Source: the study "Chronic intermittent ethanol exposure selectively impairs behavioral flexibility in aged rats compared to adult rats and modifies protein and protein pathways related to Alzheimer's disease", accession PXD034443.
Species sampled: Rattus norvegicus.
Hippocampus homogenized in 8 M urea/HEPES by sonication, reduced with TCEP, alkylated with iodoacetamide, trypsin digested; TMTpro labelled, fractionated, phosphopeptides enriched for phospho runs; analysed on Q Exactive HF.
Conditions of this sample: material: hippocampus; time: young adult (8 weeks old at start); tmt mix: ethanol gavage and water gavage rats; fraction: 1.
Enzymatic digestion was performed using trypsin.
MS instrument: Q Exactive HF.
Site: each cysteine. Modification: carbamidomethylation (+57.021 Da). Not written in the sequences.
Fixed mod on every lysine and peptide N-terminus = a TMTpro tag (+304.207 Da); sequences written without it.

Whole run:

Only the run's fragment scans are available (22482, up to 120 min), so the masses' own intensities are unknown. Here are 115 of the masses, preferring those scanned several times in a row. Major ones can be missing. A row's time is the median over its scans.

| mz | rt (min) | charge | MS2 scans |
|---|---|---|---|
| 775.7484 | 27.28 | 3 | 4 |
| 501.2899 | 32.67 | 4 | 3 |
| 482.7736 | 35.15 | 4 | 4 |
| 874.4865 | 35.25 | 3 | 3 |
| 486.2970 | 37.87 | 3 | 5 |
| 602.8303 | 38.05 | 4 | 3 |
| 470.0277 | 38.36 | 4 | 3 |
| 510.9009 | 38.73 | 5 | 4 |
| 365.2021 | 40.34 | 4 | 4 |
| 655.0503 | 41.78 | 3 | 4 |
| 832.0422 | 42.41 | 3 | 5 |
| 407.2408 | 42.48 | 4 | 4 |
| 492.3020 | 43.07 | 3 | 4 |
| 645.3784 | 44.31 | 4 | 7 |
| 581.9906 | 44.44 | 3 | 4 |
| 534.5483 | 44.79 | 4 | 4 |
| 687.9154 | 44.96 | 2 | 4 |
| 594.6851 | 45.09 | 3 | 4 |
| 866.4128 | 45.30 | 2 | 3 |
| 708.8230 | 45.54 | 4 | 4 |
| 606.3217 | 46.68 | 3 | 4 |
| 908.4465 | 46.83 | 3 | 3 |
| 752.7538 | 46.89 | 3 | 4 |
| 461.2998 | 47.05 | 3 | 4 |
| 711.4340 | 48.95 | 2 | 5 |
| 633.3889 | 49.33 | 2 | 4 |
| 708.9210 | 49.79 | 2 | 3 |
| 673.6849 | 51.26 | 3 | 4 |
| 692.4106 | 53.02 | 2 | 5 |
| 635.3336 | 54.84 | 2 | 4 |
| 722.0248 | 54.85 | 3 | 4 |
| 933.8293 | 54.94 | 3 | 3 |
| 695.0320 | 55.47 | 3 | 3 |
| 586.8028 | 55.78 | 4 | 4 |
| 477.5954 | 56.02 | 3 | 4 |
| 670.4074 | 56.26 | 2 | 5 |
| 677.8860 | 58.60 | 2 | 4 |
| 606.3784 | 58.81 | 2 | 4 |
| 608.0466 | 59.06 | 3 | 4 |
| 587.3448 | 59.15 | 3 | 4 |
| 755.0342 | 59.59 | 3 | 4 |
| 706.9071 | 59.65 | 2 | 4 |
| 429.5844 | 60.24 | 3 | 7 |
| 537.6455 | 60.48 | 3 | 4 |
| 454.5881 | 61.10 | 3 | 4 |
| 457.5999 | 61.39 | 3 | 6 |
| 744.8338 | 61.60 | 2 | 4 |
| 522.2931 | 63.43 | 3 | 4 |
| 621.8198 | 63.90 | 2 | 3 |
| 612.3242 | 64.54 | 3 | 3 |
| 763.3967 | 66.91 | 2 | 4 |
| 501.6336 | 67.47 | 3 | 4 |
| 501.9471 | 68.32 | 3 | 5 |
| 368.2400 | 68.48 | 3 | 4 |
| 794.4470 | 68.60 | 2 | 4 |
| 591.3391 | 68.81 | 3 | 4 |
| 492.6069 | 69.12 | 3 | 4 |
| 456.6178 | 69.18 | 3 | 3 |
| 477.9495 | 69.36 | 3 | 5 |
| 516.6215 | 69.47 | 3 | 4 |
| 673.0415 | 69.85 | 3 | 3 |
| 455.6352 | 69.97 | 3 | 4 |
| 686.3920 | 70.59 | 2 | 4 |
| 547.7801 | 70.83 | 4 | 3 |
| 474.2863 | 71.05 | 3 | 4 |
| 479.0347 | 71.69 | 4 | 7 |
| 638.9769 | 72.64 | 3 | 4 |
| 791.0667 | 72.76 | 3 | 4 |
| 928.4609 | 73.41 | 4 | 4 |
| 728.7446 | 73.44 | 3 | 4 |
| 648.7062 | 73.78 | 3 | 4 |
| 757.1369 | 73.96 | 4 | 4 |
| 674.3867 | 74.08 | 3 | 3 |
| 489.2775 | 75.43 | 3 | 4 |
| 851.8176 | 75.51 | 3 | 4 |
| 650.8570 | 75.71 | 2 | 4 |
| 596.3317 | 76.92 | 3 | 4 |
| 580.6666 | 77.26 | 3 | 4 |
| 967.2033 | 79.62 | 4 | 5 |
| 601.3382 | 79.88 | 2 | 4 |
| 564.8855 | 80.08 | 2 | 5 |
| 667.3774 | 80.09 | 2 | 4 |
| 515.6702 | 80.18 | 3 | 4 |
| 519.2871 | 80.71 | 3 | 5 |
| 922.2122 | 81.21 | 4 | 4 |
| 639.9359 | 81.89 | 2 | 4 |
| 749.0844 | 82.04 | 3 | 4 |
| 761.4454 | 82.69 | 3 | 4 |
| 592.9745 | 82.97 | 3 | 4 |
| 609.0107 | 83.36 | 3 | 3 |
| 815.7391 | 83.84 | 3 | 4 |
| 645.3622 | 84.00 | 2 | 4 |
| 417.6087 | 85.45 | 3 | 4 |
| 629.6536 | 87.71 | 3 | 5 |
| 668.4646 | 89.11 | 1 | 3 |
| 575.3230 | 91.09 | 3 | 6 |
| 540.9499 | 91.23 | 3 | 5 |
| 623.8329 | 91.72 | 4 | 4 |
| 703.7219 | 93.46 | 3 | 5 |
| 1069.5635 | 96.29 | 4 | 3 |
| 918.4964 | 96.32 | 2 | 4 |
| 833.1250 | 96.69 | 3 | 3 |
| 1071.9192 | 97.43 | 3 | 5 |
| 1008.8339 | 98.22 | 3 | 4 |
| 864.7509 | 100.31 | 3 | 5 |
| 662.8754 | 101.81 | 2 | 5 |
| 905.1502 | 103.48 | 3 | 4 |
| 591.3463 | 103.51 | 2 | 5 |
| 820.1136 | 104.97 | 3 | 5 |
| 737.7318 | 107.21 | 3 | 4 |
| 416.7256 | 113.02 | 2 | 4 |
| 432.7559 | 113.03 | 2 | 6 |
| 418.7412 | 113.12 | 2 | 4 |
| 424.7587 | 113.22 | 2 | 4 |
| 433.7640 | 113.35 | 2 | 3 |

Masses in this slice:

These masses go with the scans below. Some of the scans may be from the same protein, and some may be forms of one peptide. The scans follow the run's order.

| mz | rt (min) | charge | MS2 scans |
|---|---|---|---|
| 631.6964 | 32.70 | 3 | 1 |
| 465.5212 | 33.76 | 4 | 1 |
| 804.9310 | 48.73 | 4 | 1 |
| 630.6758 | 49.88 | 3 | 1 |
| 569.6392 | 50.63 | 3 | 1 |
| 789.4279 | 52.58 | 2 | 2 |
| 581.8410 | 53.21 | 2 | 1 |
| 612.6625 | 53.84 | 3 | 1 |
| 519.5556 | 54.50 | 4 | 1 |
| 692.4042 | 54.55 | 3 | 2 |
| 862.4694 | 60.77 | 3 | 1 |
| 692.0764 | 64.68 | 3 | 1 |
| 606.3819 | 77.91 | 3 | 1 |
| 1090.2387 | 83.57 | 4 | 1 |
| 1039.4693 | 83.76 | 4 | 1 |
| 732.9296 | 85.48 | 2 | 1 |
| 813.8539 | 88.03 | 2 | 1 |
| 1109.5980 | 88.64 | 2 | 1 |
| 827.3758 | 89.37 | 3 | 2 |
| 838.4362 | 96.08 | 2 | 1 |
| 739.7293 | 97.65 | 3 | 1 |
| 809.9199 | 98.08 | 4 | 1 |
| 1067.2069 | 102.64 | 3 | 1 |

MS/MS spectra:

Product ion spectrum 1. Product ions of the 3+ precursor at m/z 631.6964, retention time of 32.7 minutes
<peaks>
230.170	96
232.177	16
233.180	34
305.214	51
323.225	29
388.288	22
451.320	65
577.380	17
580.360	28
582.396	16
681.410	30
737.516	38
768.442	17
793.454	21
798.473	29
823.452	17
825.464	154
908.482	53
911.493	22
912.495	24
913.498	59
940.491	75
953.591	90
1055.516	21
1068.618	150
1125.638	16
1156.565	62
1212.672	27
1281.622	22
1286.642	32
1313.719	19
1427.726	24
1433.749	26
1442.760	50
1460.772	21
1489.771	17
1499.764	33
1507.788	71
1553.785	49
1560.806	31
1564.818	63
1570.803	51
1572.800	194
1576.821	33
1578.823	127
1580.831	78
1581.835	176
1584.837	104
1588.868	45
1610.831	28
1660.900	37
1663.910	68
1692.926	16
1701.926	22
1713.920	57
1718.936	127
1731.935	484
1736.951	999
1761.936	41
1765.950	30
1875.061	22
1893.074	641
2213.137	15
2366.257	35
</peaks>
Possible sequences: {"KTDDGSTEK": "very strong"}
Source protein: Scaffold attachment factor B1 (Safb, O88453)
Annotation: tag ion (305.21), y1 (451.32), y2 (580.36), y3 (681.41), b1 (737.52), y4 (768.44), y5 (825.46), y6 (940.49), b3 (953.59), y7 (1055.52), b4 (1068.62), b5 (1125.64), y8 (1156.57), b6 (1212.67), b7 (1313.72), b8 (1442.76), prec (1893.07)

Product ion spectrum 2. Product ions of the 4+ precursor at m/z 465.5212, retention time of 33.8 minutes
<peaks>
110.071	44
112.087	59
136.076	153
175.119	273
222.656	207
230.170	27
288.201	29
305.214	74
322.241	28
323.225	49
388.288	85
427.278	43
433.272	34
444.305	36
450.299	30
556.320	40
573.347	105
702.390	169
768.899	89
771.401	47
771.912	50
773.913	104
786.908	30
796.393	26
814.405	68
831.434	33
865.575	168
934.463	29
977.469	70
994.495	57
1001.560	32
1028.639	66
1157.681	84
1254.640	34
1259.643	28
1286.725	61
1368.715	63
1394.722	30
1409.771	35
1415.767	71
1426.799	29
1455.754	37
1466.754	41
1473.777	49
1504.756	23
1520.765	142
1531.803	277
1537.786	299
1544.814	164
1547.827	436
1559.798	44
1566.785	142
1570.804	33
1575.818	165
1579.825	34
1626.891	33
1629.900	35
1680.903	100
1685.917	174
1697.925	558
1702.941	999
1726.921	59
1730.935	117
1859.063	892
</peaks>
Possible sequences: {"QKYEEEIRR": "very strong"}
Source protein: Kinesin heavy chain isoform 5A (Kif5a, Q6QLM7)
Annotation: R-NH3 immonium (112.09), Y immonium (136.08), y1 (175.12), y3++ (222.66), tag ion (305.21), y3-NH3 (427.28), b1 (433.27), y3 (444.31), y4-NH3 (556.32), y4 (573.35), y5 (702.39), y6-NH3 (814.41), y6 (831.43), b2 (865.58), y7-NH3 (977.47), y7 (994.50), b3 (1028.64), b4 (1157.68), b5 (1286.73), y8-NH3 (1409.77), b6 (1415.77), y8 (1426.80), prec (1859.06)

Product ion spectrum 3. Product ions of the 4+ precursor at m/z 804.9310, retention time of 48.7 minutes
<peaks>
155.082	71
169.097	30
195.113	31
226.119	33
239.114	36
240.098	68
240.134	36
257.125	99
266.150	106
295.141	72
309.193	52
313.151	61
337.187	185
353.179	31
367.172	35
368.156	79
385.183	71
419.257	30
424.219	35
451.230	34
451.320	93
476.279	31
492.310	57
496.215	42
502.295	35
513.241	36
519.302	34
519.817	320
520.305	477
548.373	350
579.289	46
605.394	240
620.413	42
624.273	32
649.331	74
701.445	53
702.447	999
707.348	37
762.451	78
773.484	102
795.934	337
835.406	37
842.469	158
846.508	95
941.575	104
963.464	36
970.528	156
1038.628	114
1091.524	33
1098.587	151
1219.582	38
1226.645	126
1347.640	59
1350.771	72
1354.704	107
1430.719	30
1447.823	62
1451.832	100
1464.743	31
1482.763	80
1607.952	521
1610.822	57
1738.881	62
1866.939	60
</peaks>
Possible sequences: {"GGTPPQQQQQQQQQPGASPPAAPGPK": "very strong"}
Source protein: Glutaminase kidney isoform, mitochondrial (Gls, P13264)
Annotation: PG internal (155.08), PA internal (169.10), PP internal (195.11), PQ internal (226.12), PAA internal (240.13), QQ internal (257.13), PPA internal (266.15), PGAS internal (313.15), PPAA internal (337.19), QQQ internal (385.18), b2 (419.26), TPPQ internal (424.22), PPQQ internal (451.23), y1 (451.32), a3 (492.31), b3-H2O (502.30), QQQQ internal (513.24), y8++ (519.82), b3 (520.31), y2 (548.37), PPQQQ internal (579.29), y3 (605.39), y4 (702.45), PPQQQQ internal (707.35), y5 (773.48), b6 (842.47), y7 (941.58), b7 (970.53), y8 (1038.63), b8 (1098.59), b9 (1226.65), y12 (1350.77), b10 (1354.70), b11-H2O (1464.74), b11 (1482.76), b12 (1610.82), b13 (1738.88), b14 (1866.94)

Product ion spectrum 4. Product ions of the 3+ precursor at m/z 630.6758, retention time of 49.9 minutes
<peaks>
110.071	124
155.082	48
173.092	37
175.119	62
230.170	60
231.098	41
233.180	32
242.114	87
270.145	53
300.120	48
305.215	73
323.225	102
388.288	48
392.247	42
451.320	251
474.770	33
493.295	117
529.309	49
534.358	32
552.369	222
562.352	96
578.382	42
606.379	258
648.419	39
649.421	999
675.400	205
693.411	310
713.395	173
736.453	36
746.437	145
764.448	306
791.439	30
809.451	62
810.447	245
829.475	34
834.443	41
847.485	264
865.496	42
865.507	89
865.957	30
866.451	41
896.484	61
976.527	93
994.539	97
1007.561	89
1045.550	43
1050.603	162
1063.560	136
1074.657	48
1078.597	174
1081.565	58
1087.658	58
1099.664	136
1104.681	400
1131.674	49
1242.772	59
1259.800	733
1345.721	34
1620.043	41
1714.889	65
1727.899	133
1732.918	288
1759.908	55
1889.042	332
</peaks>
Possible sequences: {"STLSATESCPTK": "very strong"}
Source protein: Remodeling and spacing factor 1 (Rsf1, D3ZGQ8)
Annotation: AT-H2O internal (155.08), AT internal (173.09), TE internal (231.10), tag ion (305.22), b1 (392.25), y1 (451.32), b2 (493.30), y2-H2O (534.36), y2 (552.37), a3 (578.38), b3 (606.38), y3 (649.42), b4-H2O (675.40), b4 (693.41), a5 (736.45), b5-H2O (746.44), b5 (764.45), y4-H2O (791.44), y4 (809.45), b6-H2O (847.49), b6 (865.50), y5 (896.48), b7-H2O (976.53), b7 (994.54), b8-H2O (1063.56), b8 (1081.57)

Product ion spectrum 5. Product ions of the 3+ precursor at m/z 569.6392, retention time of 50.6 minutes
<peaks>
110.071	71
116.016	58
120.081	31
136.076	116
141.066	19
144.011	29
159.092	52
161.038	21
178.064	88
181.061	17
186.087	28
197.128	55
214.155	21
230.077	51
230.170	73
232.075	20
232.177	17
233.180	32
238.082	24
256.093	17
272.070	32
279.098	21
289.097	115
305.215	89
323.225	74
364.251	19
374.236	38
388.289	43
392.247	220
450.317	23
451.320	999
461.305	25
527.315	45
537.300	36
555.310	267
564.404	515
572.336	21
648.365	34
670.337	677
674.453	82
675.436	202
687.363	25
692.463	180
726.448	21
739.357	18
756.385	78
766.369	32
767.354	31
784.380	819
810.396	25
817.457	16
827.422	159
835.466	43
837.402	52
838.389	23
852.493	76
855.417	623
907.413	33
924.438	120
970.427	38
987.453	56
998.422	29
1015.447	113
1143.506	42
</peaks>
Possible sequences: {"SYDNACQIK": "very strong"}
Source protein: Transmembrane protein with EGF-like and two follistatin-like domains 2 (Tmeff2, A0A8I6GGQ4)
Annotation: Y immonium (136.08), NA internal (186.09), DN internal (230.08), AC internal (232.08), YD internal (279.10), CQ internal (289.10), tag ion (305.22), a1 (364.25), b1 (392.25), y1 (451.32), a2 (527.32), b2-H2O (537.30), b2 (555.31), y2 (564.40), b3 (670.34), y3-H2O (674.45), y3-NH3 (675.44), y3 (692.46), a4 (756.39), b4-H2O (766.37), b4-NH3 (767.35), b4 (784.38), a5 (827.42), y4-NH3 (835.47), b5-H2O (837.40), b5-NH3 (838.39), y4 (852.49), b5 (855.42), a6 (987.45), b6-NH3 (998.42), b6 (1015.45), b7 (1143.51)

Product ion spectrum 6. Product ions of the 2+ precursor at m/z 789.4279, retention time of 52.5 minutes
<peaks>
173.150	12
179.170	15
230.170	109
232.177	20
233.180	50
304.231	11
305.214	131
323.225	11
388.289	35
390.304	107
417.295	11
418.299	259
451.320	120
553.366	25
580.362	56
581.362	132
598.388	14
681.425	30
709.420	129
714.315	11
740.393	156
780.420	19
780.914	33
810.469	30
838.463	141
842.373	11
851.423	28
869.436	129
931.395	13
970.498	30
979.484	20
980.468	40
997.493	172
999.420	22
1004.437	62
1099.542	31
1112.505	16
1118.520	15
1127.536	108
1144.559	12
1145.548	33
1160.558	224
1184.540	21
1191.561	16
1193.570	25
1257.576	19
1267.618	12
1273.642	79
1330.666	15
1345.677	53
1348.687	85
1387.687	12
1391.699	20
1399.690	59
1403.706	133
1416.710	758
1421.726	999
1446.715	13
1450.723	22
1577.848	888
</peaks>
Possible sequences: {"LYQECEK": "very strong"}
Source protein: Heat shock 70 kDa protein 4L (Hspa4l, F7F2F3)
Annotation: tag ion (305.21), a1 (390.30), b1 (418.30), y1 (451.32), a2 (553.37), y2 (580.36), b2 (581.36), a3 (681.43), b3 (709.42), y3 (740.39), prec-H2O++ (780.42), prec-NH3++ (780.91), a4 (810.47), b4 (838.46), y4-H2O (851.42), y4 (869.44), y5-H2O (979.48), y5 (997.49), a6 (1099.54), b6 (1127.54), y6 (1160.56), prec (1577.85)

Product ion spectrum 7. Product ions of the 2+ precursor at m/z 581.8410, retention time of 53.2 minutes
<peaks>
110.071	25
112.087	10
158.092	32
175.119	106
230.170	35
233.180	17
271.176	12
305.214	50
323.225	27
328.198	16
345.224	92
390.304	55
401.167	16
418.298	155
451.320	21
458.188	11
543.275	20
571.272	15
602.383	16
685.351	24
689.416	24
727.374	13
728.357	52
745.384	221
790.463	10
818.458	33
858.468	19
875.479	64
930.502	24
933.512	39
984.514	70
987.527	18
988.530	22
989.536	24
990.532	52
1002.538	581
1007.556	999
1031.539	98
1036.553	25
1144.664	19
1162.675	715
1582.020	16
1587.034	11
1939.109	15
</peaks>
Possible sequences: {"LPSSEGLR": "very strong"}
Source protein: Microtubule-associated protein 1S (Map1s, P0C5W1)
Annotation: R-NH3 immonium (112.09), y1-NH3 (158.09), y1 (175.12), y2-NH3 (271.18), tag ion (305.21), y3-NH3 (328.20), y3 (345.22), a1 (390.30), PSSE internal (401.17), b1 (418.30), PSSEG internal (458.19), PSSEGL internal (571.27), b3 (602.38), b4 (689.42), y7-H2O (727.37), y7-NH3 (728.36), y7 (745.38), a5 (790.46), b5 (818.46), b6 (875.48), prec (1162.68)

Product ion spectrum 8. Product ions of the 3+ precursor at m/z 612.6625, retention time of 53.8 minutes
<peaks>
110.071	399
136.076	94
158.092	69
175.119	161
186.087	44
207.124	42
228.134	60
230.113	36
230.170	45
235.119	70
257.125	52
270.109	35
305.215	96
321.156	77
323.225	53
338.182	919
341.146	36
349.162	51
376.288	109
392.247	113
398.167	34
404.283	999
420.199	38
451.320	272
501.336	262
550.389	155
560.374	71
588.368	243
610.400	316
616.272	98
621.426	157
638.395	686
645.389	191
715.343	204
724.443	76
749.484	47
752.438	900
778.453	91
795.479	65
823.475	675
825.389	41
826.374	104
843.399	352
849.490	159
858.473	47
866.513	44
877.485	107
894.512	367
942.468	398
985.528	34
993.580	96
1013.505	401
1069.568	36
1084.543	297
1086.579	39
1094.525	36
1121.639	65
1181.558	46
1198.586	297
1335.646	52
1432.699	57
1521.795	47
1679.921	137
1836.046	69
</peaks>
Possible sequences: {"VPHNAAVQVYDYR": "very strong"}
Source protein: Major vault protein (Mvp, Q62667)
Annotation: H immonium (110.07), Y immonium (136.08), y1-NH3 (158.09), y1 (175.12), NA internal (186.09), PH-CO internal (207.12), VQ internal (228.13), PH internal (235.12), NAA internal (257.13), tag ion (305.22), y2-NH3 (321.16), y2 (338.18), PHN internal (349.16), a1 (376.29), b1 (404.28), PHNA internal (420.20), b2 (501.34), a3 (610.40), y4 (616.27), b3 (638.40), y5 (715.34), a4 (724.44), b4 (752.44), a5 (795.48), b5 (823.48), y6-H2O (825.39), y6-NH3 (826.37), y6 (843.40), a6 (866.51), b6-NH3 (877.49), b6 (894.51), y7 (942.47), b7 (993.58), y8 (1013.51), y9 (1084.54), b8 (1121.64), y10-NH3 (1181.56), y10 (1198.59), y11 (1335.65), y12 (1432.70)
Probable second peptide in the scan: SPVGPDQTQAVK (3+, m/z 612.36): y1 (451.32), y2 (550.39), b3 (588.37), y3 (621.43), b4 (645.39), y4 (749.48), b7 (985.53), b8 (1086.58)

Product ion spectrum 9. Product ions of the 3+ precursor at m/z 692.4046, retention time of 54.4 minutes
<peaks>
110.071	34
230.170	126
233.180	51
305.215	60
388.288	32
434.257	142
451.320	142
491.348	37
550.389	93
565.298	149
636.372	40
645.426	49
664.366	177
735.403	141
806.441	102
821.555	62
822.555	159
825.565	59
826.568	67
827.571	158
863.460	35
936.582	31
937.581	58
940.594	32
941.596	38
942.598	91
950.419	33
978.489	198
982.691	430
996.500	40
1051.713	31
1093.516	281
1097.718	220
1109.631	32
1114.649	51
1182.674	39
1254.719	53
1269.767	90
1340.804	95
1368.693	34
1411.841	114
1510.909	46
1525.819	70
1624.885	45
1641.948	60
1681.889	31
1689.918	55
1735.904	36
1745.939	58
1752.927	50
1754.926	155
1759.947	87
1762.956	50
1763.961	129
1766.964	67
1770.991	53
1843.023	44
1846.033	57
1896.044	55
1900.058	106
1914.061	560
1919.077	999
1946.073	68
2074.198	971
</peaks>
Possible sequences: {"EMVAAGDN[Deamidated]KVK": "very strong"}
Source protein: Glutaminase kidney isoform, mitochondrial (Gls, P13264)
Annotation: tag ion (305.22), b1 (434.26), y1 (451.32), y2 (550.39), b2 (565.30), a3 (636.37), b3 (664.37), b4 (735.40), b5 (806.44), b6 (863.46), b7 (978.49), y3 (982.69), b8 (1093.52), y4 (1097.72), y6 (1269.77), y7 (1340.80), y8 (1411.84), y9 (1510.91), b9 (1525.82), b10 (1624.89), y10 (1641.95)

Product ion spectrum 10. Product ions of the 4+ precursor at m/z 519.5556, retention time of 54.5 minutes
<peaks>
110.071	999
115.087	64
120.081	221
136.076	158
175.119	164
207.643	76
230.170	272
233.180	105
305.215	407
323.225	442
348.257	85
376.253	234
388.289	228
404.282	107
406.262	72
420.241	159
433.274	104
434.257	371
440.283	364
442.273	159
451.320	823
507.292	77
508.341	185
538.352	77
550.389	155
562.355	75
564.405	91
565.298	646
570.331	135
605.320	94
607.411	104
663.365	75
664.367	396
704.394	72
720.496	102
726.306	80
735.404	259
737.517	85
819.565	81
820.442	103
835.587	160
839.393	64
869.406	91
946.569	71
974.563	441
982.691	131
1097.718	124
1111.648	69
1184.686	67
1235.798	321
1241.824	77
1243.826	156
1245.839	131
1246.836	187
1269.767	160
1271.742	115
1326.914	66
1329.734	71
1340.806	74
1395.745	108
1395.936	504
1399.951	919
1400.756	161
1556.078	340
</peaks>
Same neutral mass as scan 9, in a different charge state and at about the same time. The peaks in common include that scan's b3, b4, y1, y2, y3, y4, y6 and y7.
Possible sequences: {"EMVAAGDN[Deamidated]KVK": "very strong"}
Source protein: Glutaminase kidney isoform, mitochondrial (Gls, P13264)
Annotation: tag ion (305.22), a1 (406.26), b1 (434.26), y1 (451.32), y2 (550.39), b2 (565.30), DN[Deamidated]K internal (663.37), b3 (664.37), b4 (735.40), y3 (982.69), y4 (1097.72), y6 (1269.77), y7 (1340.81)

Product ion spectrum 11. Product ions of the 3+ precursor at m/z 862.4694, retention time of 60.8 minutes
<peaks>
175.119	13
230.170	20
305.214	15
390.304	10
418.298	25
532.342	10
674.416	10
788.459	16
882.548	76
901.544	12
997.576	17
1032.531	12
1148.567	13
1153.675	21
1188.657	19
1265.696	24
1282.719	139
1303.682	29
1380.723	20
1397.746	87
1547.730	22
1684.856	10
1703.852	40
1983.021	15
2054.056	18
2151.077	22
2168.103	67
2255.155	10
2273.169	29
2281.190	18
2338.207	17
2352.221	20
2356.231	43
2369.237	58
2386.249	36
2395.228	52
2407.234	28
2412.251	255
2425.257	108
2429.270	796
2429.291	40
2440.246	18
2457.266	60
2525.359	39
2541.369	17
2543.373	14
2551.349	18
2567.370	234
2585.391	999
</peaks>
Possible sequences: {"INAANIATDDERDKFAGR": "very strong"}
Source protein: a variant or close relative of Sodium/potassium-transporting ATPase subunit beta-2 (Atp1b2, P13638)
Annotation: y1 (175.12), tag ion (305.21), a1 (390.30), b1 (418.30), b2 (532.34), b4 (674.42), b5 (788.46), y5 (882.55), b6 (901.54), y6 (997.58), y7 (1153.68), b9 (1188.66), y8-NH3 (1265.70), y8 (1282.72), b10 (1303.68), y9-NH3 (1380.72), y9 (1397.75), y12 (1684.86), b13 (1703.85), y15 (1983.02), y16 (2054.06), y17-NH3 (2151.08), y17 (2168.10), prec (2585.39)

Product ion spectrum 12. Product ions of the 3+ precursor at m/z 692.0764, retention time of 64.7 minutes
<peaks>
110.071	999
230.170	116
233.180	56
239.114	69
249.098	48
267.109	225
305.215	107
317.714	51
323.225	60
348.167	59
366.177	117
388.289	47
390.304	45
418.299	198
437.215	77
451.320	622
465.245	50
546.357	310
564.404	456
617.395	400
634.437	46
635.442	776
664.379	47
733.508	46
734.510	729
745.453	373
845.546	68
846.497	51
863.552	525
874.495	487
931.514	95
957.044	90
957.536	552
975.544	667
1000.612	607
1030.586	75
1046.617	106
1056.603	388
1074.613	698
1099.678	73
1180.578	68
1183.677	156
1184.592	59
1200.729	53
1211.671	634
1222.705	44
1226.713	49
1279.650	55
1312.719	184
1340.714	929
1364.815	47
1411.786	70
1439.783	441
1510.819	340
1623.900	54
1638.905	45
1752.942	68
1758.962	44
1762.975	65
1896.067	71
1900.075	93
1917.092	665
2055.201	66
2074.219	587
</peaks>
Possible sequences: {"LQAQETVHEVALK": "very strong"}
Source protein: Kinesin heavy chain isoform 5A (Kif5a, Q6QLM7)
Annotation: H immonium (110.07), HE-CO internal (239.11), HE-H2O internal (249.10), HE internal (267.11), tag ion (305.22), VHE-H2O internal (348.17), VHE internal (366.18), a1 (390.30), b1 (418.30), HEVA internal (437.22), y1 (451.32), VHEV internal (465.25), b2 (546.36), y2 (564.40), b3 (617.40), y3 (635.44), y4 (734.51), b4 (745.45), y5-H2O (845.55), a5 (846.50), y5 (863.55), b5 (874.50), b6-H2O (957.54), b6 (975.54), y6 (1000.61), a7 (1046.62), b7-H2O (1056.60), b7 (1074.61), y7 (1099.68), a8 (1183.68), y8 (1200.73), b8 (1211.67), a9 (1312.72), b9 (1340.71), a10 (1411.79), b10 (1439.78), b11 (1510.82), b12 (1623.90), y12-H2O (1638.91), prec (2074.22)

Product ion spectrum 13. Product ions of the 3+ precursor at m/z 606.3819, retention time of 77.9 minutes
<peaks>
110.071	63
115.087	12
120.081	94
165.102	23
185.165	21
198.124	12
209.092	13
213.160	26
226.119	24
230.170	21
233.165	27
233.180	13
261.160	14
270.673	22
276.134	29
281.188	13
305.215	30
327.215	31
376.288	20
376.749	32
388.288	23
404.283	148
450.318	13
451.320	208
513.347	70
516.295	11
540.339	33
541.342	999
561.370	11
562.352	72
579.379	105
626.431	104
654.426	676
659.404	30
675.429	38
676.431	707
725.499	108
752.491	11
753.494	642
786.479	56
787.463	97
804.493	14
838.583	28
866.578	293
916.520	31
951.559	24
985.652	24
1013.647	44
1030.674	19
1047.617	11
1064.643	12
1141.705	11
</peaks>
Possible sequences: {"VHIVLFQPQK": "very strong"}
Source protein: Metabotropic glutamate receptor 3 (Grm3, A0A8I6GM70)
Annotation: H immonium (110.07), F immonium (120.08), IV-CO internal (185.17), QP-CO internal (198.12), IV internal (213.16), QP internal (226.12), LF-CO internal (233.17), LF internal (261.16), FQ internal (276.13), tag ion (305.22), a1 (376.29), b1 (404.28), y1 (451.32), a2 (513.35), b2 (541.34), y2-H2O (561.37), y2-NH3 (562.35), y2 (579.38), a3 (626.43), b3 (654.43), y3-NH3 (659.40), y3 (676.43), a4 (725.50), b4 (753.49), y4-H2O (786.48), y4-NH3 (787.46), y4 (804.49), a5 (838.58), b5 (866.58), y5 (951.56), a6 (985.65), b6 (1013.65), y6-NH3 (1047.62), y6 (1064.64), b7 (1141.71)

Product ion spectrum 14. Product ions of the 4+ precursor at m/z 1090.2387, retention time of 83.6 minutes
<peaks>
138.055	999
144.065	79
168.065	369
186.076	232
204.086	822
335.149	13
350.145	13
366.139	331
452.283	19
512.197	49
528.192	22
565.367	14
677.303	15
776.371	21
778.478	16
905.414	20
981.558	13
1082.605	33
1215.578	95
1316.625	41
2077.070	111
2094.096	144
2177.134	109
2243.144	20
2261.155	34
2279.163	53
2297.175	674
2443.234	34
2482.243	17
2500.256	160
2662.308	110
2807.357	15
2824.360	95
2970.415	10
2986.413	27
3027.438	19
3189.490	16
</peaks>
Possible sequences: {"FLNVTPNVEVNVECR plus an N-glycan near 2264 Da; its composition is open": "strong"}
Source protein: Sodium/potassium-transporting ATPase subunit beta-2 (Atp1b2, P13638)
Annotation: oxonium HexNAc fragment (138.06), oxonium HexNAc fragment (144.07), oxonium HexNAc-2H2O (168.07), oxonium HexNAc-H2O (186.08), oxonium HexNAc (204.09), y2 (335.15), oxonium HexHexNAc (366.14), b1 (452.28), oxonium HexHexNAcFuc (512.20), oxonium Hex2HexNAc (528.19), b2 (565.37), y5 (677.30), y6 (776.37), b4 (778.48), y7 (905.41), y10 (1215.58), y11 (1316.63), Y0 (2094.10), Y1 (2297.18), Y1+Fuc (2443.23), Y2 (2500.26), Y3 (2662.31), Y4 (2824.36), Y5 (2986.41)

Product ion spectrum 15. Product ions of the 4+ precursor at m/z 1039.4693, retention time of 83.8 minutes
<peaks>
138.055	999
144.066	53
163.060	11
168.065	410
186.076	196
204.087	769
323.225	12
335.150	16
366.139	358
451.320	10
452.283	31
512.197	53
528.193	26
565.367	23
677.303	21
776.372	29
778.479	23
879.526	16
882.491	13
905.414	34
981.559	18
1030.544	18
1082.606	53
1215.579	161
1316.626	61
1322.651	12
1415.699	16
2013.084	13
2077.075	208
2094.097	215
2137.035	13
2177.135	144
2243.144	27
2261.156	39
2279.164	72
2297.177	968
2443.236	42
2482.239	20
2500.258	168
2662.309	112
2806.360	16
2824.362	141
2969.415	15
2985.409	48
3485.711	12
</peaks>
Possible sequences: {"FLNVTPNVEVNVECR with an N-glycan of about 2061 Da, composition not settled": "strong"}
Source protein: Sodium/potassium-transporting ATPase subunit beta-2 (Atp1b2, P13638)
Annotation: oxonium HexNAc fragment (138.06), oxonium HexNAc fragment (144.07), oxonium HexNAc-2H2O (168.07), oxonium HexNAc-H2O (186.08), oxonium HexNAc (204.09), y2 (335.15), oxonium HexHexNAc (366.14), b1 (452.28), oxonium HexHexNAcFuc (512.20), oxonium Hex2HexNAc (528.19), b2 (565.37), y5 (677.30), y6 (776.37), b4 (778.48), b5 (879.53), y7 (905.41), y10 (1215.58), y11 (1316.63), y12 (1415.70), Y0 (2094.10), Y1 (2297.18), Y1+Fuc (2443.24), Y2 (2500.26), Y3 (2662.31), Y4 (2824.36)

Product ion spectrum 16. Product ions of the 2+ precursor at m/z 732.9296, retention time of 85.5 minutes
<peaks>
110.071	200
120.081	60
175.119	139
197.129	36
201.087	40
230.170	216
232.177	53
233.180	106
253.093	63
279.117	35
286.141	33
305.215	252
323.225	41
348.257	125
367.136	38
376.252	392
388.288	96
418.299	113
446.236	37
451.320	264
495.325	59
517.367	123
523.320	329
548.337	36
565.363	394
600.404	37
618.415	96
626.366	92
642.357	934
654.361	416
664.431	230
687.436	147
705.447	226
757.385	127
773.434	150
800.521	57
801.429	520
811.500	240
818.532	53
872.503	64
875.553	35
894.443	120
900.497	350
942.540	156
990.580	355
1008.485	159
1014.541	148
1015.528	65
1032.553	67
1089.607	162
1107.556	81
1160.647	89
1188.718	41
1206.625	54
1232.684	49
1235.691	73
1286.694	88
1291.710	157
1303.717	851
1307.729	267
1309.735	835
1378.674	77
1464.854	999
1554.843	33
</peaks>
Possible sequences: {"AFMFVNK": "very strong"}
Source protein: Spartin (Spart, E9PT90)
Annotation: F immonium (120.08), tag ion (305.22), a1 (348.26), b1 (376.25), y1 (451.32), a2 (495.33), b2 (523.32), y2-NH3 (548.34), y2 (565.36), a3 (626.37), b3 (654.36), y3 (664.43), a4 (773.43), b4 (801.43), y4 (811.50), a5 (872.50), b5 (900.50), y5 (942.54), b6 (1014.54), y6 (1089.61), prec (1464.85)
Probable second peptide in the scan: LVTSIGDVVNHDPVVGDR (3+, m/z 732.74): y1 (175.12), y4 (446.24), b2 (517.37), b3 (618.42), y6 (642.36), b4 (705.45), y7 (757.39), b5 (818.53), b6 (875.55), y8 (894.44), b7 (990.58), y9 (1008.49), y10 (1107.56), b9 (1188.72), y11 (1206.63), y13 (1378.67), b12 (1554.84)

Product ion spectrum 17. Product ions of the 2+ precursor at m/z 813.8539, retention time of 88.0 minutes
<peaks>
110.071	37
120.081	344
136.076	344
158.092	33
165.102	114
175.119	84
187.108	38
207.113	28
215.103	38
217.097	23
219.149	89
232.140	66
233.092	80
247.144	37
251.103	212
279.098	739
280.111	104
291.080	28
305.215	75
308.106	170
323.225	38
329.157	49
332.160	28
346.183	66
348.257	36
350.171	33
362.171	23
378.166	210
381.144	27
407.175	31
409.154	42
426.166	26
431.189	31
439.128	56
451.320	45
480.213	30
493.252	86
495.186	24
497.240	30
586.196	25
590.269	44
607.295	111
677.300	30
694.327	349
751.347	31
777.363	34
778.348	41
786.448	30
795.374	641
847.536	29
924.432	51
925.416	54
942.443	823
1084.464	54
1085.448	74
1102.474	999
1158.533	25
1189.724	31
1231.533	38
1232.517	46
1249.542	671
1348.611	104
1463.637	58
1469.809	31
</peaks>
Possible sequences: none found

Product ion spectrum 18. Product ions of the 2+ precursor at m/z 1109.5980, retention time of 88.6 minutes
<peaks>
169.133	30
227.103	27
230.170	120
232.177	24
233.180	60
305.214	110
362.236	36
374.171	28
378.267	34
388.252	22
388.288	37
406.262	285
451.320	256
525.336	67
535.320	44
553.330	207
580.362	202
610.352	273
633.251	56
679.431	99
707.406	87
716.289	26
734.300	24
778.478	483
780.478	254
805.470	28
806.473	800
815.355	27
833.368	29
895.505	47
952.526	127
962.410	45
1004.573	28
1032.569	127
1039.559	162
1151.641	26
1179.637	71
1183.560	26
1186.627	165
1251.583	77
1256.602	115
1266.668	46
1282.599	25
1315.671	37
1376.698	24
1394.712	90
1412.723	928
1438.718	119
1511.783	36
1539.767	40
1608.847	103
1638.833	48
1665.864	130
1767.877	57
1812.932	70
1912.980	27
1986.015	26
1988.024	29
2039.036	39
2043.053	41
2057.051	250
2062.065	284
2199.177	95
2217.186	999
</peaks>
Possible sequences: {"TFGPVPEFSGDTVEK": "very strong"}
Source protein: Lambda-crystallin homolog (Cryl1, Q811X6)
Annotation: PE internal (227.10), tag ion (305.21), PEF internal (374.17), a1 (378.27), b1 (406.26), y1 (451.32), a2 (525.34), b2-H2O (535.32), b2 (553.33), y2 (580.36), b3 (610.35), PEFSGD internal (633.25), y3 (679.43), b4 (707.41), a5 (778.48), y4 (780.48), b5 (806.47), y5 (895.51), y6 (952.53), a7 (1004.57), b7 (1032.57), y7 (1039.56), a8 (1151.64), b8 (1179.64), y8 (1186.63), b9 (1266.67), y9 (1315.67), y10-H2O (1394.71), y10 (1412.72), b11 (1438.72), y11 (1511.78), b12 (1539.77), y12 (1608.85), b13 (1638.83), y13 (1665.86), b14 (1767.88), y14 (1812.93)

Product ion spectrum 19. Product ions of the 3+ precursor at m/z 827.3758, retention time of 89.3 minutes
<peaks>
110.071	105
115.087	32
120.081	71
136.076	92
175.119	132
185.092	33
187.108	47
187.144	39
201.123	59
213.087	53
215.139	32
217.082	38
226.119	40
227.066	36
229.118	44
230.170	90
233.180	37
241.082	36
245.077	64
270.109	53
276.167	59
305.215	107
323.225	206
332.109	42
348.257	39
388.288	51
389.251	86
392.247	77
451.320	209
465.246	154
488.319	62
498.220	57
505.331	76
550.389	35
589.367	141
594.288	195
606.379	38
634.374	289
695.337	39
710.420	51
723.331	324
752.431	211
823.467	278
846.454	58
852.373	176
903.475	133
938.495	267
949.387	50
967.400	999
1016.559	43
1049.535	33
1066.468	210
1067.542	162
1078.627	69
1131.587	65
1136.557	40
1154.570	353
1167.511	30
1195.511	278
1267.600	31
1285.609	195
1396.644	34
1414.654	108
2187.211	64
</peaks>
Possible sequences: {"CEEEDVEMSEDAYTVLTR": "very strong"}
Source protein: RuvB-like helicase (Ruvbl2, Q4QQS4)
Annotation: Y immonium (136.08), y1 (175.12), LT-CO internal (187.14), TV internal (201.12), LT internal (215.14), SE internal (217.08), ED-H2O internal (227.07), VE internal (229.12), ED internal (245.08), y2 (276.17), tag ion (305.22), SED internal (332.11), y3 (389.25), b1 (465.25), y4 (488.32), y5 (589.37), b2 (594.29), a3 (695.34), b3 (723.33), y6 (752.43), y7 (823.47), b4 (852.37), y8 (938.50), b5-H2O (949.39), b5 (967.40), y9-H2O (1049.54), b6 (1066.47), y9 (1067.54), y10-H2O (1136.56), y10 (1154.57), a7 (1167.51), b7 (1195.51), y11-H2O (1267.60), y11 (1285.61), y12-H2O (1396.64), y12 (1414.65)

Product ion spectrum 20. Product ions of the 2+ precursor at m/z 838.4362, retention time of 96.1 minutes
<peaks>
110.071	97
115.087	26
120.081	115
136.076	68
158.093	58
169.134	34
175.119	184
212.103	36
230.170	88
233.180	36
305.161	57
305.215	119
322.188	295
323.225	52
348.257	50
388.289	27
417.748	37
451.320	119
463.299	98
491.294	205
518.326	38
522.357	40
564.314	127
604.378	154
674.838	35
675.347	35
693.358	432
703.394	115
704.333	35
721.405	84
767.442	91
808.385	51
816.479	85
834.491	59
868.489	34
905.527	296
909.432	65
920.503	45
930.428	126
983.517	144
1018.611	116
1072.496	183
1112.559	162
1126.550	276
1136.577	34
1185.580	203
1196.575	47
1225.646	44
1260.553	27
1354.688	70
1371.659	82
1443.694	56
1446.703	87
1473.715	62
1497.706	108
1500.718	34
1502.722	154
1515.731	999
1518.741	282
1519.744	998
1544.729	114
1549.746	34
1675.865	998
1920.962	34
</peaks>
Possible sequences: {"WIYTDELEFR": "very strong"}
Source protein: Ankyrin repeat and FYVE domain containing 1 (Ankfy1, A0A8I5Y6Q8)
Annotation: F immonium (120.08), Y immonium (136.08), y1-NH3 (158.09), y1 (175.12), y2-NH3 (305.16), tag ion (305.22), y2 (322.19), a1 (463.30), b1 (491.29), y4 (564.31), b2 (604.38), y5-H2O (675.35), y5 (693.36), b3 (767.44), y6 (808.39), b4 (868.49), y7 (909.43), b5 (983.52), y8 (1072.50), b6 (1112.56), y9 (1185.58), b7 (1225.65), b8 (1354.69), prec (1675.87)

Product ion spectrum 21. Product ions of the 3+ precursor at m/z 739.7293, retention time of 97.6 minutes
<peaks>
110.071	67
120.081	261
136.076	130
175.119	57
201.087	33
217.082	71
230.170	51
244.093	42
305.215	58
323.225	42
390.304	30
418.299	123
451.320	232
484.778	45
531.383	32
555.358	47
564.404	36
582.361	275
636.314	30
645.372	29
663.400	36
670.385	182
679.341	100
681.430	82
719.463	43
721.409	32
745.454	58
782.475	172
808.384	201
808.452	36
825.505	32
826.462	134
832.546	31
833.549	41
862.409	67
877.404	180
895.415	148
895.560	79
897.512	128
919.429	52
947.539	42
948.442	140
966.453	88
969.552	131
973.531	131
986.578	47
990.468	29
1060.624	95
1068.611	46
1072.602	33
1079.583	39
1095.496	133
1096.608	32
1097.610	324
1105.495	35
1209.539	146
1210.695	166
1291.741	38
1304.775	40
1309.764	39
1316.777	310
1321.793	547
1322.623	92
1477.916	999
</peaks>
Possible sequences: {"AGDMESAENILTVMK": "very strong"}
Source protein: Leucine-rich PPR motif-containing protein, mitochondrial (Lrpprc, Q5SGE0)
Annotation: tag ion (305.22), y1 (451.32), y2 (582.36), b4 (679.34), y3 (681.43), y4 (782.48), b5 (808.38), b6-H2O (877.40), b6 (895.42), y5 (895.56), b7-H2O (948.44), b7 (966.45), b8 (1095.50), b9 (1209.54), b10 (1322.62)

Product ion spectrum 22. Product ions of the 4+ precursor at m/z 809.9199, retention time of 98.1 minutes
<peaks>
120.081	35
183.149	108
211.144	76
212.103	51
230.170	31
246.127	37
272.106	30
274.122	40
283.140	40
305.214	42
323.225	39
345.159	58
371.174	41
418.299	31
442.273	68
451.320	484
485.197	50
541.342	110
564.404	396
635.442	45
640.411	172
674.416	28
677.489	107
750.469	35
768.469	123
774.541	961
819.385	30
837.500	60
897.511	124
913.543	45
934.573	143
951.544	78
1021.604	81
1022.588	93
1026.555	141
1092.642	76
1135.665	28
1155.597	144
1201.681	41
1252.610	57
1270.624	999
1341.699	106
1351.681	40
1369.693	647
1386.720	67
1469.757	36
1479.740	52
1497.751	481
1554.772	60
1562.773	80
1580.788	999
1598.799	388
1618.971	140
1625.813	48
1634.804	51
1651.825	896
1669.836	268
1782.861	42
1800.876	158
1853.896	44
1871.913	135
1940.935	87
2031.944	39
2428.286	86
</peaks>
Possible sequences: {"HVVQEEEDVQTAMACLASCPLLK": "very strong"}
Source protein: Vacuolar protein sorting-associated protein 18 homolog (Vps18, F7F0E9)
Annotation: PL-CO internal (183.15), PL internal (211.14), CL-CO internal (246.13), CL internal (274.12), tag ion (305.21), ACL internal (345.16), CPL internal (371.17), b1 (442.27), y1 (451.32), b2 (541.34), y2 (564.40), b3 (640.41), y3 (677.49), b4 (768.47), y4 (774.54), b5 (897.51), y5 (934.57), y6 (1021.60), b6 (1026.56), y7 (1092.64), b7 (1155.60), b8-H2O (1252.61), b8 (1270.62), a9 (1341.70), b9-H2O (1351.68), b9 (1369.69), a10 (1469.76), b10-H2O (1479.74), b10 (1497.75), b11-H2O (1580.79), b11 (1598.80), b12-H2O (1651.83), b12 (1669.84), b13-H2O (1782.86), b13 (1800.88), b14-H2O (1853.90), b14 (1871.91), b15 (2031.94)

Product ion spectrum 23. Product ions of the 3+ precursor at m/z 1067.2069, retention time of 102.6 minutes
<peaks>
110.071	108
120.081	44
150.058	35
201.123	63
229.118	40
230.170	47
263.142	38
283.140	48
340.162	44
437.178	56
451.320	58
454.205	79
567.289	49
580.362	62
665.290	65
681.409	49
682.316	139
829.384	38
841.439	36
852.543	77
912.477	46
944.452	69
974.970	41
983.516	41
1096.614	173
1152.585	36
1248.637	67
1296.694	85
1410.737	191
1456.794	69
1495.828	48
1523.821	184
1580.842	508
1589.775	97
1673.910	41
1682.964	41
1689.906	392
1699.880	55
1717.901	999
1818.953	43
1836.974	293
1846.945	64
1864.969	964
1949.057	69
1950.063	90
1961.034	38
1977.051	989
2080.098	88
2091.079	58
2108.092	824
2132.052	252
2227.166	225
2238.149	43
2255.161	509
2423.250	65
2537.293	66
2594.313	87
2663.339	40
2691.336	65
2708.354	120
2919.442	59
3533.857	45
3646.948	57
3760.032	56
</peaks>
Possible sequences: {"KDEDAENLGHFIMFPANGNIDLM": "very strong"}
Source protein: Sodium/potassium-transporting ATPase subunit beta-2 (Atp1b2, P13638)
Annotation: H immonium (110.07), F immonium (120.08), y1 (150.06), ID-CO internal (201.12), ID internal (229.12), y2 (263.14), PAN internal (283.14), PANG internal (340.16), PANGN internal (454.21), PANGNI internal (567.29), y8-H2O (829.38), b2 (852.54), y9 (944.45), b4 (1096.61), b6 (1296.69), b7 (1410.74), a8 (1495.83), b8 (1523.82), b9 (1580.84), a10 (1689.91), b10-H2O (1699.88), b10 (1717.90), a11 (1836.97), b11-H2O (1846.95), b11 (1864.97), b12-NH3 (1961.03), b13-H2O (2091.08), b14-H2O (2238.15), b19-H2O (2691.34), b21-H2O (2919.44)

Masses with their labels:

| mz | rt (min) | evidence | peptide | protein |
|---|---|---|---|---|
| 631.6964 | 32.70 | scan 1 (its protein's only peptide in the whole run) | KTDDGSTEK | Safb (rests on one peptide) |
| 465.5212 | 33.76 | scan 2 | QKYEEEIRR | Kif5a |
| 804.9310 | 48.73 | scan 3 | GGTPPQQQQQQQQQPGASPPAAPGPK | Gls |
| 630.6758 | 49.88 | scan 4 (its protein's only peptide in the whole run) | STLSATESCPTK | Rsf1 (rests on one peptide) |
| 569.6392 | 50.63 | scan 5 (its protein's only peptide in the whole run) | SYDNACQIK | Tmeff2 (rests on one peptide) |
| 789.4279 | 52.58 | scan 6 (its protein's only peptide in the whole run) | LYQECEK | Hspa4l (rests on one peptide) |
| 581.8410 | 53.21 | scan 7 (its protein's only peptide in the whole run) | LPSSEGLR | Map1s (rests on one peptide) |
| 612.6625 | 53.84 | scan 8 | VPHNAAVQVYDYR | Mvp |
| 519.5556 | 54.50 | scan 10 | EMVAAGDN[Deamidated]KVK | Gls |
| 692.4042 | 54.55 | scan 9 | EMVAAGDN[Deamidated]KVK | Gls |
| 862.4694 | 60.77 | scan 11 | INAANIATDDERDKFAGR | a variant or close relative of Atp1b2 |
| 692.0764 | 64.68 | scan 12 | LQAQETVHEVALK | Kif5a |
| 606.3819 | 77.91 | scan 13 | VHIVLFQPQK | Grm3 |
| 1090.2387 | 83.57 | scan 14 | FLNVTPNVEVNVECR plus an N-glycan near 2264 Da; its composition is open | Atp1b2 |
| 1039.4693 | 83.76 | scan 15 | FLNVTPNVEVNVECR, glycosylated (about 2061 Da of glycan, composition uncertain) | Atp1b2 |
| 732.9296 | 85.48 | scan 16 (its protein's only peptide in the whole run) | AFMFVNK | Spart (rests on one peptide) |
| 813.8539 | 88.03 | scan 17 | unknown | - |
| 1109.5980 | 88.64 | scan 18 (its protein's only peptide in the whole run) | TFGPVPEFSGDTVEK | Cryl1 (rests on one peptide) |
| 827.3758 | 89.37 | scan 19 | CEEEDVEMSEDAYTVLTR | Ruvbl2 |
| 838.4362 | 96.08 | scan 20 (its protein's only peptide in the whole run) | WIYTDELEFR | Ankfy1 (rests on one peptide) |
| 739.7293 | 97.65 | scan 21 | AGDMESAENILTVMK | Lrpprc |
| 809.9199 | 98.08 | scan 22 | HVVQEEEDVQTAMACLASCPLLK | Vps18 |
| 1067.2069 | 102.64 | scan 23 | KDEDAENLGHFIMFPANGNIDLM | Atp1b2 |

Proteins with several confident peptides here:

- Scans 2 and 12: 2 peptides of Kinesin heavy chain isoform 5A (Kif5a, Q6QLM7). These scans cover residues 415-423 and 671-683 of its 1027 residues.
- Scans 3, 9 and 10: 2 peptides of Glutaminase kidney isoform, mitochondrial (Gls, P13264). These scans cover residues 86-111 and 127-137 of its 674 residues.
- Scans 11, 14, 15 and 23: 3 peptides of Sodium/potassium-transporting ATPase subunit beta-2 (Atp1b2, P13638) or of its close relatives.